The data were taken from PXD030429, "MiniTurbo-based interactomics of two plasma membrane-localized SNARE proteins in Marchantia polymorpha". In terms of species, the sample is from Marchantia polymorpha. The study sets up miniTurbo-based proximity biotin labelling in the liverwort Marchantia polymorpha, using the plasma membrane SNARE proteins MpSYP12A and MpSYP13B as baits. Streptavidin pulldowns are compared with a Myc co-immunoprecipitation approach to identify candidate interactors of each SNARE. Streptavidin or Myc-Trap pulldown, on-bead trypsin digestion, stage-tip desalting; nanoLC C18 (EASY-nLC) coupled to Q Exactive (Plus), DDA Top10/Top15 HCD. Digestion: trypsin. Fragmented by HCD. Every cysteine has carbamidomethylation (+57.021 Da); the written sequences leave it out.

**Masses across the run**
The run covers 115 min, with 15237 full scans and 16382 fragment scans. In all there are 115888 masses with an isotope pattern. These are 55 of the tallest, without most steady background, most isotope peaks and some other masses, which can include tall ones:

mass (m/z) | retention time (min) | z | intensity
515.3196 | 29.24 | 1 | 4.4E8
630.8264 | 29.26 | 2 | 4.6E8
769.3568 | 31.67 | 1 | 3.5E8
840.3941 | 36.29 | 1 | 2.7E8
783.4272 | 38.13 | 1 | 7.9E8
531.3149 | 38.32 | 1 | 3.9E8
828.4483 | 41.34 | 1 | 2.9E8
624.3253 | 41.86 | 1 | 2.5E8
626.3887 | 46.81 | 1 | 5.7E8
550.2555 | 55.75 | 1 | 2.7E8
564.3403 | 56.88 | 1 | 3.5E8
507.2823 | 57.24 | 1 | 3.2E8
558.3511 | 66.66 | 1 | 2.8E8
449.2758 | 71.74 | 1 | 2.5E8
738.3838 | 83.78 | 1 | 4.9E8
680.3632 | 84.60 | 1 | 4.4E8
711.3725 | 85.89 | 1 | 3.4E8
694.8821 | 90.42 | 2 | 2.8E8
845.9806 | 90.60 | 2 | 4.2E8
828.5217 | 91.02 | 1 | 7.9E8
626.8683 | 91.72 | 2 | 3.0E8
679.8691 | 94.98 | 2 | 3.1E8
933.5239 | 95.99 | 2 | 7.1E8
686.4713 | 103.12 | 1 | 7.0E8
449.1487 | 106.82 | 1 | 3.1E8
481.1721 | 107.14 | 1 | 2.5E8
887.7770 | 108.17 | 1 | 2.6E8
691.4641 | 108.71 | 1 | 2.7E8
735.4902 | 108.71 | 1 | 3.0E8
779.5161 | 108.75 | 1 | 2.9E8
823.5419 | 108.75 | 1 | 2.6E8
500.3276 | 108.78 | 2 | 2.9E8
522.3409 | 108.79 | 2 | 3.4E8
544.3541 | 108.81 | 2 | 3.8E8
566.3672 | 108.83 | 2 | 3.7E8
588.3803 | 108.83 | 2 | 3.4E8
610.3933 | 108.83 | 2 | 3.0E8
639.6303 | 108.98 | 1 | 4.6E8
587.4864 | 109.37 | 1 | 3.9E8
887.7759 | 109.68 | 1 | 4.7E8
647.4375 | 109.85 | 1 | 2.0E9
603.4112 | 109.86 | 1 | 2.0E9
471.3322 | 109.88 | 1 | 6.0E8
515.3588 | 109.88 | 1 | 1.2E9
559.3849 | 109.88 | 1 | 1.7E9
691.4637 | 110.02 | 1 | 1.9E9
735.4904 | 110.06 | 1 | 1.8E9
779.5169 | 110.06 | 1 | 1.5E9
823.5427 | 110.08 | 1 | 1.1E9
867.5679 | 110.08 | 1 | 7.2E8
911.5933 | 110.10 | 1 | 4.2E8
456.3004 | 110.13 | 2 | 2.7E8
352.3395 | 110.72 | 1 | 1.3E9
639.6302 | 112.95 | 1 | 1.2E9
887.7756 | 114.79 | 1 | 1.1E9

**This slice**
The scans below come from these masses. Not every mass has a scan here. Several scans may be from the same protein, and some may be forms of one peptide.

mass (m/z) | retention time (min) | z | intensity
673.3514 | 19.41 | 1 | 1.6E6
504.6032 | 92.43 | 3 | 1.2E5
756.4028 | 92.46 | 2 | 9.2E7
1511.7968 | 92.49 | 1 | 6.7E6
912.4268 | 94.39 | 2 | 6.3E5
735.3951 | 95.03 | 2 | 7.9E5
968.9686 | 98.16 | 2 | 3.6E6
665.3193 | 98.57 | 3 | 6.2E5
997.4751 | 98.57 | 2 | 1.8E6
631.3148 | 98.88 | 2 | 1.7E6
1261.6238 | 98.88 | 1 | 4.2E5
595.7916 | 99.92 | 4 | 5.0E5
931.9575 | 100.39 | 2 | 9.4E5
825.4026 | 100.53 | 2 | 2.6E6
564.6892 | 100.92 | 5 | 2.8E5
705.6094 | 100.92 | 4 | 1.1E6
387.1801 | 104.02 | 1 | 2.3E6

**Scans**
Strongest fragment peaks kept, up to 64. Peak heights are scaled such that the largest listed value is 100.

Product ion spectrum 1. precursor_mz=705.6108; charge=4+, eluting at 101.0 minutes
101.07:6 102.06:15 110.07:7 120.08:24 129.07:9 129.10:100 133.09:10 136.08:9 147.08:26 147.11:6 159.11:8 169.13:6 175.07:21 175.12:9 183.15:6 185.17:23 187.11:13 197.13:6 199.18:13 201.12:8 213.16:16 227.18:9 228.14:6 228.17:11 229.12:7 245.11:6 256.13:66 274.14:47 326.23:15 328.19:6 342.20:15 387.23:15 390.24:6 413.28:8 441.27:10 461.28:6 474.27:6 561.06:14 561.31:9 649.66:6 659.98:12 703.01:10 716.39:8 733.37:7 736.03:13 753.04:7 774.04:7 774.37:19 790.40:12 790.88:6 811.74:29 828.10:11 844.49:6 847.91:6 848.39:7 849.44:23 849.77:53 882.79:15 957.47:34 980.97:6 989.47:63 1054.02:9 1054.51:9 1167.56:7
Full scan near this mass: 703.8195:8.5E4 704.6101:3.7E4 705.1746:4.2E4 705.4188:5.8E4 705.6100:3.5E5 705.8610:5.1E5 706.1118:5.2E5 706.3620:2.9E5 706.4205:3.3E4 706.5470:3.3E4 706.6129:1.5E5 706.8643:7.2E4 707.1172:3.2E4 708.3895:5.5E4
Ions assigned: 256.13 = b3-H2O+; 989.47 = y16++; 849.77 = y21+++ isotope; 274.14 = b3+; 957.47 = y16-CH4SO++; 811.74 = y20+++; 147.08 = a2+; 849.44 = y21+++; 175.07 = b2+; 774.37 = y19+++ isotope; 342.20 = internal LLD; 387.23 = b4+; 102.06 = imm E; 790.40 = y13++; 659.98 = y16+++; 441.27 = internal VLLD; 175.12 = y1+; 716.39 = y6+; 413.28 = internal SVLL; 774.04 = y19+++; 461.28 = b9-H2O++; 328.19 = internal LDV; 980.97 = y16-NH3++; 847.91 = y14++; 844.49 = y7+; 474.27 = y4+
Top candidate: SSVLLDVKPWDDETDM[Oxidation]KKLEEAVR (prob. 90%)
Protein: Translation elongation factor EF1B beta/delta subunit guanine nucleotide exchange domain-containing protein (MARPO_0064s0033, A0A2R6WR75)

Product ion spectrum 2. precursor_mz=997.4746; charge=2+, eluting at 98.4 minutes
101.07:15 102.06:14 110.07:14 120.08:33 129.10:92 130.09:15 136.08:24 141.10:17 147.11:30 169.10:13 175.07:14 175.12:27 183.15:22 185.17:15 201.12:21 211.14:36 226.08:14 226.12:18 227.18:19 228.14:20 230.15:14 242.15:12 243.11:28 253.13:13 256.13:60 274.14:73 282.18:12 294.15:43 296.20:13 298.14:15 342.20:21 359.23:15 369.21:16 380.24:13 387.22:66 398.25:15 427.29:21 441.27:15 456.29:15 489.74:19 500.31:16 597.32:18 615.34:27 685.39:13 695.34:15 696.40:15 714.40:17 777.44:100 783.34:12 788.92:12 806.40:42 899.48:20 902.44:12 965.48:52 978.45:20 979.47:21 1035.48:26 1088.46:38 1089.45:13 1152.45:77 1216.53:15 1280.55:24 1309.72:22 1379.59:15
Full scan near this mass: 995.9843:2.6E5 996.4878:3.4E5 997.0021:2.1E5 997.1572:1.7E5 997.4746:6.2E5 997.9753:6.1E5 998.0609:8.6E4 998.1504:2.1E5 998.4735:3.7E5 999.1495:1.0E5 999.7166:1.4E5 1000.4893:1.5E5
Relative to scan 1, the neutral mass is about 825.48 Da lighter. The peaks in common include that scan's b2+, b3+ and b4+.
Ions assigned: 129.10 = y1-H2O+; 1152.45 = y9+; 274.14 = b3+; 387.22 = b4+; 256.13 = b3-H2O+; 965.48 = precursor-CH4SO++; 294.15 = y2+; 1088.46 = y9-CH4SO+; 147.11 = y1+; 615.34 = b6+; 1280.55 = y10+; 342.20 = internal LLD; 597.32 = b6-H2O+; 714.40 = b7+; 500.31 = b5+; 369.21 = b4-H2O+; 130.09 = y1-NH3+; 441.27 = internal VLLD; 359.23 = a4+; 696.40 = b7-H2O+; 175.07 = b2+; 102.06 = imm E; 230.15 = y2-CH4SO+
Top candidate: SSVLLDVKPWDDETDM[Oxidation]K (prob. 99%)
Protein: Translation elongation factor EF1B beta/delta subunit guanine nucleotide exchange domain-containing protein (MARPO_0064s0033, A0A2R6WR75)

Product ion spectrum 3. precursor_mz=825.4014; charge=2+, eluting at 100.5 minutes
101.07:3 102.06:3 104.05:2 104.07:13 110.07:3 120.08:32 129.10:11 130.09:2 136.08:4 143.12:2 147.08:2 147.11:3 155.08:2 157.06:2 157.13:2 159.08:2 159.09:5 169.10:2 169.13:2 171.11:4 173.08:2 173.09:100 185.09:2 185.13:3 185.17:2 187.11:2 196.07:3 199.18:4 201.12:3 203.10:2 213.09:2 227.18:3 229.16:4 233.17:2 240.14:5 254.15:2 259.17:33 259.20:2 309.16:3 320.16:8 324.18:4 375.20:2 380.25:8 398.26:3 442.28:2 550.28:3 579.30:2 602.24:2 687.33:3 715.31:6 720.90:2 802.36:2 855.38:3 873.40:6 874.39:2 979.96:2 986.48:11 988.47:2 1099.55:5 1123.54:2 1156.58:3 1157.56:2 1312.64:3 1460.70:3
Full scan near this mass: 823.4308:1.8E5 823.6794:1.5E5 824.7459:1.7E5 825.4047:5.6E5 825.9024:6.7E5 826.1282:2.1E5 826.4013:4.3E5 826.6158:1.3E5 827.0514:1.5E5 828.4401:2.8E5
Ions assigned: 173.09 = y2+; 120.08 = imm F; 986.48 = b8+; 320.16 = y3+; 715.31 = b5+; 873.40 = b7+; 159.09 = imm W; 1099.55 = b9+; 199.18 = internal LL-CO; 171.11 = internal LG; 136.08 = imm Y; 110.07 = imm H; 687.33 = a5+; 185.13 = internal AL; 201.12 = internal IS; 1156.58 = b10+; 1312.64 = b12-H2O+; 855.38 = b7-H2O+; 550.28 = b9++; 227.18 = internal LL; 143.12 = internal LG-CO; 155.08 = y2-H2O+; 157.13 = internal AL-CO; 602.24 = b4+; 802.36 = b6+
Top candidate: WYDHISALLGSSFPG (prob. 99%)
Protein: Translation elongation factor EF1B beta/delta subunit guanine nucleotide exchange domain-containing protein (MARPO_0064s0033, A0A2R6WR75)

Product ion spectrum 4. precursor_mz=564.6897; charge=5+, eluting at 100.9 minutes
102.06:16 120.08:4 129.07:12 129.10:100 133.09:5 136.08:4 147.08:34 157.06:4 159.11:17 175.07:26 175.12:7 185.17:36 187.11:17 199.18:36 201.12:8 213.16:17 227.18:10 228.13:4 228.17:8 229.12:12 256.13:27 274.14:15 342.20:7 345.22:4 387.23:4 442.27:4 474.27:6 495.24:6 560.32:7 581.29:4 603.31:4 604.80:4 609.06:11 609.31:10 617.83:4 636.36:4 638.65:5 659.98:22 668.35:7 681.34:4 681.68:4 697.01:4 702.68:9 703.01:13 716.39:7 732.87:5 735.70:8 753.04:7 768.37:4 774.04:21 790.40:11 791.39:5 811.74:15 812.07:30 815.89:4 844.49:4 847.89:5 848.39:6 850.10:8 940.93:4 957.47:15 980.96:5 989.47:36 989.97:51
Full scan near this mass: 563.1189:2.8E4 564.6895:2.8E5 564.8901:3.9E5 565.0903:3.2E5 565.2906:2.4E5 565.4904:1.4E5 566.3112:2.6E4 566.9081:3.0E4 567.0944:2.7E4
Same neutral mass as scan 1, in a different charge state and at about the same time. The peaks in common include scan 1's y6+, y7+, y13++, y14++, y16++, y16+++, y19+++ and y20+++.
Ions assigned: 989.97 = y16++ isotope; 989.47 = y16++; 147.08 = a2+; 812.07 = y20+++ isotope; 256.13 = b3-H2O+; 175.07 = b2+; 659.98 = y16+++; 774.04 = y19+++; 102.06 = imm E; 957.47 = y16-CH4SO++; 811.74 = y20+++; 274.14 = b3+; 703.01 = y17+++ isotope; 790.40 = y13++; 609.31 = y10-NH3++; 702.68 = y17+++; 735.70 = y18+++; 560.32 = y9++; 175.12 = y1+; 668.35 = y11++; 716.39 = y6+; 342.20 = internal LLD; 848.39 = y14++ isotope; 474.27 = y4+; 732.87 = y12++; 847.89 = y14++; 980.96 = y16-NH3++; 844.49 = y7+; 636.36 = y11-CH4SO++; 157.06 = b2-H2O+; 345.22 = y3+; 940.93 = y15++; 617.83 = y10++; 603.31 = y5+; 387.23 = b4+
Top candidate: SSVLLDVKPWDDETDM[Oxidation]KKLEEAVR (prob. 99%)
Protein: Translation elongation factor EF1B beta/delta subunit guanine nucleotide exchange domain-containing protein (MARPO_0064s0033, A0A2R6WR75)

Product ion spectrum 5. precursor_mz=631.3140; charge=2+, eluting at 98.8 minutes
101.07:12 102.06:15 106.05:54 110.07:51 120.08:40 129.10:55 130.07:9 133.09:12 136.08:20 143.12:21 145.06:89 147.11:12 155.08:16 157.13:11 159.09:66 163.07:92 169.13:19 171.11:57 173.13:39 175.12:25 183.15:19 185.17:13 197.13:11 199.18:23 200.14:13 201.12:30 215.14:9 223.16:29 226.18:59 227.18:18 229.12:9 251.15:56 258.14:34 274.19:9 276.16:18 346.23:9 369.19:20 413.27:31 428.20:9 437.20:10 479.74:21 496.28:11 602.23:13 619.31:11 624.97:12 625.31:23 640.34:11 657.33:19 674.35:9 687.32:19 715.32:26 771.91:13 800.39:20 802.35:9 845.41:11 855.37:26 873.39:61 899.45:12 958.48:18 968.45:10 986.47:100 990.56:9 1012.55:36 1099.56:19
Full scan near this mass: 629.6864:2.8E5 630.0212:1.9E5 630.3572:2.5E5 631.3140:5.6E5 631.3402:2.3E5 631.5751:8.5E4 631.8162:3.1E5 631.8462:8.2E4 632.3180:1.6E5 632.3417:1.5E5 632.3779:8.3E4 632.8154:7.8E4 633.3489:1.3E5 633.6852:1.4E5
Against scan 3, this peptide measures about 388.17 Da lighter. Recurring here: that scan's b4+, b5+, b6+, b7+, b8+ and b9+.
Ions assigned: 986.47 = b8+; 163.07 = y2+; 145.06 = y2-H2O+; 159.09 = imm W; 873.39 = b7+; 171.11 = internal LG; 251.15 = internal HI; 106.05 = y1+; 110.07 = imm H; 173.13 = internal IS-CO; 258.14 = y3-H2O+; 201.12 = internal IS; 223.16 = internal HI-CO; 715.32 = b5+; 855.37 = b7-H2O+; 199.18 = internal LL-CO; 143.12 = internal LG-CO; 136.08 = imm Y; 1099.56 = b9+; 958.48 = a8+; 276.16 = y3+; 227.18 = internal LL; 602.23 = b4+; 968.45 = b8-H2O+; 437.20 = b7++; 428.20 = b7-H2O++; 802.35 = b6+
Top candidate: WYDHISALLGS (prob. 98%)
Protein: Translation elongation factor EF1B beta/delta subunit guanine nucleotide exchange domain-containing protein (MARPO_0064s0033, A0A2R6WR75)

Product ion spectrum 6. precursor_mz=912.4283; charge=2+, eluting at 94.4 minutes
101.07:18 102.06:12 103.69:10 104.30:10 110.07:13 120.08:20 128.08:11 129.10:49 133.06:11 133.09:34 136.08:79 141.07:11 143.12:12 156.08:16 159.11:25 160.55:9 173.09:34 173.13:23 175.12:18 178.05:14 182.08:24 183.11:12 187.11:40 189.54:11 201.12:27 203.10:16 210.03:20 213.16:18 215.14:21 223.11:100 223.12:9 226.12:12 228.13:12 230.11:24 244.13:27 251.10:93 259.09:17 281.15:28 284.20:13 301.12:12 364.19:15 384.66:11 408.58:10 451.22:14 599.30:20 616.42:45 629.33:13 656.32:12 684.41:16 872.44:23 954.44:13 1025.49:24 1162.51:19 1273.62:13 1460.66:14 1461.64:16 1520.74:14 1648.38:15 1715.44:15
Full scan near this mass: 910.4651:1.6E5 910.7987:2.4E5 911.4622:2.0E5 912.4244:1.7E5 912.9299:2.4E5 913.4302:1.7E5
Ions assigned: 223.11 = a2+; 251.10 = b2+; 136.08 = imm Y; 281.15 = y2+; 182.08 = y1+; 1025.49 = y9+; 101.07 = imm Q; 364.19 = b3+; 1460.66 = y13+; 451.22 = b4+; 954.44 = y8+
Top candidate: SYISGYQASRDDLSVY (prob. 75%); or something else (prob. 25%)
Protein: Translation elongation factor EF1B beta/delta subunit guanine nucleotide exchange domain-containing protein (MARPO_0064s0033, A0A2R6WR75), if the peptide is right

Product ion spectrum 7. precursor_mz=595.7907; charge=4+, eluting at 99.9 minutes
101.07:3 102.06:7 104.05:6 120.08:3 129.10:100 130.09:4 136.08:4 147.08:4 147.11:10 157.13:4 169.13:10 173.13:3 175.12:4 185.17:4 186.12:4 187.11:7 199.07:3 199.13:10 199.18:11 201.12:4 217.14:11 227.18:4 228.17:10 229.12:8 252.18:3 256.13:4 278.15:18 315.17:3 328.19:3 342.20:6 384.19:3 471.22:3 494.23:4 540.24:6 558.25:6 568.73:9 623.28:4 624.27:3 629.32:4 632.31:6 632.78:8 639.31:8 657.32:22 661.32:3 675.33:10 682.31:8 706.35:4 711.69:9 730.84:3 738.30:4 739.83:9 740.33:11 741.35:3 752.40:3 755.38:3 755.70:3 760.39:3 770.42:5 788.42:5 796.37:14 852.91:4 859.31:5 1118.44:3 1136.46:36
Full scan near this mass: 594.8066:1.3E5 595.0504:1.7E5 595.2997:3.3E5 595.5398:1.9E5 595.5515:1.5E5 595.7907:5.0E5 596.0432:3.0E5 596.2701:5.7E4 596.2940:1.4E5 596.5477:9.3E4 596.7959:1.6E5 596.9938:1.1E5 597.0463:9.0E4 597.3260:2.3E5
Ions assigned: 129.10 = y1-H2O+; 1136.46 = y9+; 657.32 = b7-H2O+; 278.15 = y2+; 796.37 = y13++; 740.33 = y12++ isotope; 199.18 = internal LL-CO; 675.33 = b7+; 228.17 = internal VK; 147.11 = y1+; 739.83 = y12++; 568.73 = y9++; 682.31 = y11++; 229.12 = internal LD; 632.78 = y10++; 187.11 = internal SV; 102.06 = a1+; 558.25 = b6-H2O+; 104.05 = imm M; 342.20 = internal LLD; 788.42 = b8+; 227.18 = internal LL; 186.12 = internal GK; 623.28 = y5+; 201.12 = internal LD-CO; 852.91 = y14++; 130.09 = y1-NH3+; 494.23 = y4+; 738.30 = y6+; 471.22 = b5-H2O+; 199.07 = b2-H2O+; 624.27 = y10-NH3++; 384.19 = b4-H2O+; 1118.44 = y9-H2O+; 328.19 = internal LDV
Top candidate: ESGKSSVLLDVKPWDDETDMK isolated at M+1 (prob. 99%)
Protein: Translation elongation factor EF1B beta/delta subunit guanine nucleotide exchange domain-containing protein (MARPO_0064s0033, A0A2R6WR75)

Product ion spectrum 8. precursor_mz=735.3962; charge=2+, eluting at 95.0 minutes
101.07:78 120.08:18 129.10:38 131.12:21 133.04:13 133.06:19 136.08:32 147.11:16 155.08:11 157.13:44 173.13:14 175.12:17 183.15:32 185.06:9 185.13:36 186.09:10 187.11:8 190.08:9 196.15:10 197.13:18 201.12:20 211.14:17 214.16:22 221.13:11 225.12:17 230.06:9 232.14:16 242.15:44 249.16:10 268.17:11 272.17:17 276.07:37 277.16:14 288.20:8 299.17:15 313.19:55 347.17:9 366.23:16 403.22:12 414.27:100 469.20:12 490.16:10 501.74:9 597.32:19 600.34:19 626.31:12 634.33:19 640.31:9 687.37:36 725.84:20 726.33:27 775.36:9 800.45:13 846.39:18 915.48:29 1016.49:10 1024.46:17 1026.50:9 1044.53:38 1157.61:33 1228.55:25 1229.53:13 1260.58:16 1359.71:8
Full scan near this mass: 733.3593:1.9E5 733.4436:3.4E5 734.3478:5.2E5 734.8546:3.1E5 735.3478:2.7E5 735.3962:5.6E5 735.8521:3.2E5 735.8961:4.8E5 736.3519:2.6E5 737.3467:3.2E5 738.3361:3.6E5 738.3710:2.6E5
Ions assigned: 414.27 = y4+; 101.07 = imm Q; 313.19 = b3+; 157.13 = a2+; 1044.53 = y10+; 129.10 = y1-H2O+; 687.37 = y7+; 185.13 = b2+; 1157.61 = y11+; 915.48 = y9+; 600.34 = y6+; 634.33 = y12-H2O++; 147.11 = y1+; 800.45 = y8+; 268.17 = internal PGL
Top candidate: ALQLEDLSGEPGLK (prob. 99%)
Protein: Translation elongation factor EF1B beta/delta subunit guanine nucleotide exchange domain-containing protein (MARPO_0064s0033, A0A2R6WR75)

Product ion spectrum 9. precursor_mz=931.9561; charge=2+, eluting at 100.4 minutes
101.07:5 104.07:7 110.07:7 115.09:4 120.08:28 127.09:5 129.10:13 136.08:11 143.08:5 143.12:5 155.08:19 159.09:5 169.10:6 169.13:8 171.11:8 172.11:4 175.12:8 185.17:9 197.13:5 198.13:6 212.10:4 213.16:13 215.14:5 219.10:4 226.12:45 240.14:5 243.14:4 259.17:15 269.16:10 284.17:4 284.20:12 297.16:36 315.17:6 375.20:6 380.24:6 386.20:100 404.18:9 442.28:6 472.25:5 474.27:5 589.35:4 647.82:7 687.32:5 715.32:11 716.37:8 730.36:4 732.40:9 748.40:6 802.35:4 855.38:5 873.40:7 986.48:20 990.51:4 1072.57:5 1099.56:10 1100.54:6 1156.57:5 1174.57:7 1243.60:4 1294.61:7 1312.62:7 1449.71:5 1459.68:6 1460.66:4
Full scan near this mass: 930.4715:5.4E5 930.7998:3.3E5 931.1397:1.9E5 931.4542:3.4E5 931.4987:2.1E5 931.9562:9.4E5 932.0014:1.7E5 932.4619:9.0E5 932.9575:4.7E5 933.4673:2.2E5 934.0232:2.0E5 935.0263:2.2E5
Against scan 3, this peptide measures about 213.11 Da heavier. Recurring here: scan 3's b5+, b6+, b7+, b8+, b9+ and b10+. Moved by the same mass: that scan's y2+ to 386.20 (y5+ here).
Ions assigned: 386.20 = y5+; 226.12 = internal PGA; 297.16 = internal PGAA; 120.08 = imm F; 986.48 = b8+; 284.20 = internal LLG; 715.32 = b5+; 136.08 = imm Y; 1099.56 = b9+; 873.40 = b7+; 1312.62 = b12-H2O+; 110.07 = imm H; 1459.68 = b13-H2O+; 143.08 = y2-H2O+; 159.09 = imm W; 1156.57 = b10+; 855.38 = b7-H2O+; 1243.60 = b11+; 802.35 = b6+; 990.51 = y11+; 730.36 = b13-H2O++
Top candidate: WYDHISALLGSSFPGAAA (prob. 90%)
Protein: Translation elongation factor EF1B beta/delta subunit guanine nucleotide exchange domain-containing protein (MARPO_0064s0033, A0A2R6WR75)

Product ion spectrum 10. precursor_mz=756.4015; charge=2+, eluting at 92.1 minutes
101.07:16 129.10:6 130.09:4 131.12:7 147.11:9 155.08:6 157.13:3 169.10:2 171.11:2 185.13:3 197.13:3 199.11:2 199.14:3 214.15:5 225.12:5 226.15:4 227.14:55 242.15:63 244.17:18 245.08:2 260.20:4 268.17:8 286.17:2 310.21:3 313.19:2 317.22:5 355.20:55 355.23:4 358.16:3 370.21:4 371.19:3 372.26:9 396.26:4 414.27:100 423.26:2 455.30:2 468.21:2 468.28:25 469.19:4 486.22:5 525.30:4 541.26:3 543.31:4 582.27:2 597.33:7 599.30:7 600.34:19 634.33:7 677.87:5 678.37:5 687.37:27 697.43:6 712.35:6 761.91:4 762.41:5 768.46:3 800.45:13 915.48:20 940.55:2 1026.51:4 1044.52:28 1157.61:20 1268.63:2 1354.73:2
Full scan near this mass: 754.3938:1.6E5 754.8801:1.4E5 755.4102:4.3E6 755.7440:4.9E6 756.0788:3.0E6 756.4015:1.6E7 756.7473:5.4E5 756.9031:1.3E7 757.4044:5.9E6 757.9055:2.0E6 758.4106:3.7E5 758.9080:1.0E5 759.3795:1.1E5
Relative to scan 8, this peptide measures about 42.01 Da heavier. Recurring here: that scan's y1+, y4+, y6+, y7+, y8+, y9+, y10+ and y11+. Shifted by that mass: scan 8's b2+ to 227.14, b3+ to 355.20.
Ions assigned: 414.27 = y4+; 242.15 = internal LQ; 227.14 = b2+; 355.20 = b3+; 1044.52 = y10+; 687.37 = y7+; 468.28 = b4+; 1157.61 = y11+; 915.48 = y9+; 600.34 = y6+; 101.07 = imm Q; 800.45 = y8+; 147.11 = y1+; 268.17 = internal PGL; 634.33 = y12-H2O++; 597.33 = b5+; 155.08 = internal PG; 712.35 = b6+; 129.10 = y1-H2O+; 214.15 = internal LQ-CO; 317.22 = y3+; 486.22 = internal QLED; 396.26 = y4-H2O+; 1026.51 = y10-H2O+; 260.20 = y2+; 543.31 = y5+; 355.23 = internal LQL; 130.09 = y1-NH3+; 525.30 = y5-H2O+; 371.19 = internal QLE; 358.16 = internal LED; 199.14 = a2+; 245.08 = internal ED; 1268.63 = y12-NH3+; 171.11 = internal GL
Top candidate: [Acetyl]-ALQLEDLSGEPGLK (prob. 99%)
Protein: Translation elongation factor EF1B beta/delta subunit guanine nucleotide exchange domain-containing protein (MARPO_0064s0033, A0A2R6WR75)
Likely also present: LAQGISATPAPTSETAAPEVPKK (3+), giving 185.13 = b2+; 313.19 = b3+; 370.21 = b4+; 372.26 = y3+; 697.43 = y6+; 768.46 = y7+; 940.55 = y9+

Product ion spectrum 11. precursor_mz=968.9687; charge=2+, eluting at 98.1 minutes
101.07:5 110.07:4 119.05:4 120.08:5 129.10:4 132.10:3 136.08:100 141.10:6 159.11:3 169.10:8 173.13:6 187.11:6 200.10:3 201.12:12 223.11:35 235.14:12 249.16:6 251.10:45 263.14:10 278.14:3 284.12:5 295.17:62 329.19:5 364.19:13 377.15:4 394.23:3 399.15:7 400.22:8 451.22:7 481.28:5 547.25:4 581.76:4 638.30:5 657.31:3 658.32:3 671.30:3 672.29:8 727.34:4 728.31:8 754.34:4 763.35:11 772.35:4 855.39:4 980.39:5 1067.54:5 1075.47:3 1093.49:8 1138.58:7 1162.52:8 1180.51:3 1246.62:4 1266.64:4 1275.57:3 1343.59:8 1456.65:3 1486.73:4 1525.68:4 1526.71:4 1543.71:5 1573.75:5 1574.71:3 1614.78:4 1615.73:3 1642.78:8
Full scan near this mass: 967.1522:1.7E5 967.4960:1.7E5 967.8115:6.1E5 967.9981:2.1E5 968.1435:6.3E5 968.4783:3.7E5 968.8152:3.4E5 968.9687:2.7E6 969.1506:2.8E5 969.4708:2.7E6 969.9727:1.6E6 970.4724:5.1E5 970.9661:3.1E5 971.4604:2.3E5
Ions assigned: 136.08 = imm Y; 295.17 = y2+; 251.10 = b2+; 223.11 = a2+; 364.19 = b3+; 201.12 = internal IS; 235.14 = internal VY-CO; 763.35 = b14-H2O++; 263.14 = internal VY; 169.10 = internal SV-H2O; 1343.59 = b12+; 672.29 = b12++; 1642.78 = b15+; 451.22 = b4+; 1138.58 = y10+; 187.11 = internal SV; 173.13 = internal IS-CO; 1067.54 = y9+; 1573.75 = y14+; 101.07 = imm Q; 1543.71 = b14+; 1614.78 = a15+; 1525.68 = b14-H2O+; 772.35 = b14++; 1266.64 = y11+; 1486.73 = y13+; 200.10 = internal QA; 1456.65 = b13+; 671.30 = b6+; 394.23 = y3+; 132.10 = y1+; 159.11 = internal SV-CO
Top candidate: SYISGYQASRDDLSVYL (prob. 99%)
Protein: Translation elongation factor EF1B beta/delta subunit guanine nucleotide exchange domain-containing protein (MARPO_0064s0033, A0A2R6WR75)

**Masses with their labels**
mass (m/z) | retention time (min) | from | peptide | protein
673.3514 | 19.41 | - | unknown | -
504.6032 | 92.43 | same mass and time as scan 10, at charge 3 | [Acetyl]-ALQLEDLSGEPGLK | Translation elongation factor EF1B beta/delta subunit guanine nucleotide exchange domain-containing protein (A0A2R6WR75)
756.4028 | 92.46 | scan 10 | [Acetyl]-ALQLEDLSGEPGLK | Translation elongation factor EF1B beta/delta subunit guanine nucleotide exchange domain-containing protein (A0A2R6WR75)
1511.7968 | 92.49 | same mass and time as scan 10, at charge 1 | [Acetyl]-ALQLEDLSGEPGLK | Translation elongation factor EF1B beta/delta subunit guanine nucleotide exchange domain-containing protein (A0A2R6WR75)
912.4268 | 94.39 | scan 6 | SYISGYQASRDDLSVY (uncertain) | Translation elongation factor EF1B beta/delta subunit guanine nucleotide exchange domain-containing protein (A0A2R6WR75), if the peptide is right
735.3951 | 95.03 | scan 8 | ALQLEDLSGEPGLK | Translation elongation factor EF1B beta/delta subunit guanine nucleotide exchange domain-containing protein (A0A2R6WR75)
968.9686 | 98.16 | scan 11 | SYISGYQASRDDLSVYL | Translation elongation factor EF1B beta/delta subunit guanine nucleotide exchange domain-containing protein (A0A2R6WR75)
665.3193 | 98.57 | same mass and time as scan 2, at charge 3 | SSVLLDVKPWDDETDM[Oxidation]K | Translation elongation factor EF1B beta/delta subunit guanine nucleotide exchange domain-containing protein (A0A2R6WR75)
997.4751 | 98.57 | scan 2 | SSVLLDVKPWDDETDM[Oxidation]K | Translation elongation factor EF1B beta/delta subunit guanine nucleotide exchange domain-containing protein (A0A2R6WR75)
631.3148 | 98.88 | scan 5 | WYDHISALLGS | Translation elongation factor EF1B beta/delta subunit guanine nucleotide exchange domain-containing protein (A0A2R6WR75)
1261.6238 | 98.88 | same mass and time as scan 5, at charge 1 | WYDHISALLGS | Translation elongation factor EF1B beta/delta subunit guanine nucleotide exchange domain-containing protein (A0A2R6WR75)
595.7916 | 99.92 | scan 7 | ESGKSSVLLDVKPWDDETDMK isolated at M+1 | Translation elongation factor EF1B beta/delta subunit guanine nucleotide exchange domain-containing protein (A0A2R6WR75)
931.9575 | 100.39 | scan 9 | WYDHISALLGSSFPGAAA | Translation elongation factor EF1B beta/delta subunit guanine nucleotide exchange domain-containing protein (A0A2R6WR75)
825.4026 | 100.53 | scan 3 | WYDHISALLGSSFPG | Translation elongation factor EF1B beta/delta subunit guanine nucleotide exchange domain-containing protein (A0A2R6WR75)
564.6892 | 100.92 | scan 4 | SSVLLDVKPWDDETDM[Oxidation]KKLEEAVR | Translation elongation factor EF1B beta/delta subunit guanine nucleotide exchange domain-containing protein (A0A2R6WR75)
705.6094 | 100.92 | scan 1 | SSVLLDVKPWDDETDM[Oxidation]KKLEEAVR | Translation elongation factor EF1B beta/delta subunit guanine nucleotide exchange domain-containing protein (A0A2R6WR75)
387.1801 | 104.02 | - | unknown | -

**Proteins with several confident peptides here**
- Scans 1, 2, 3, 4, 5, 7, 8, 9, 10 and 11: 8 peptides of Translation elongation factor EF1B beta/delta subunit guanine nucleotide exchange domain-containing protein (MARPO_0064s0033, A0A2R6WR75). These scans cover residues 2-15, 25-41, 57-74 and 152-179 of its 244 residues. Scan 6 may belong here too.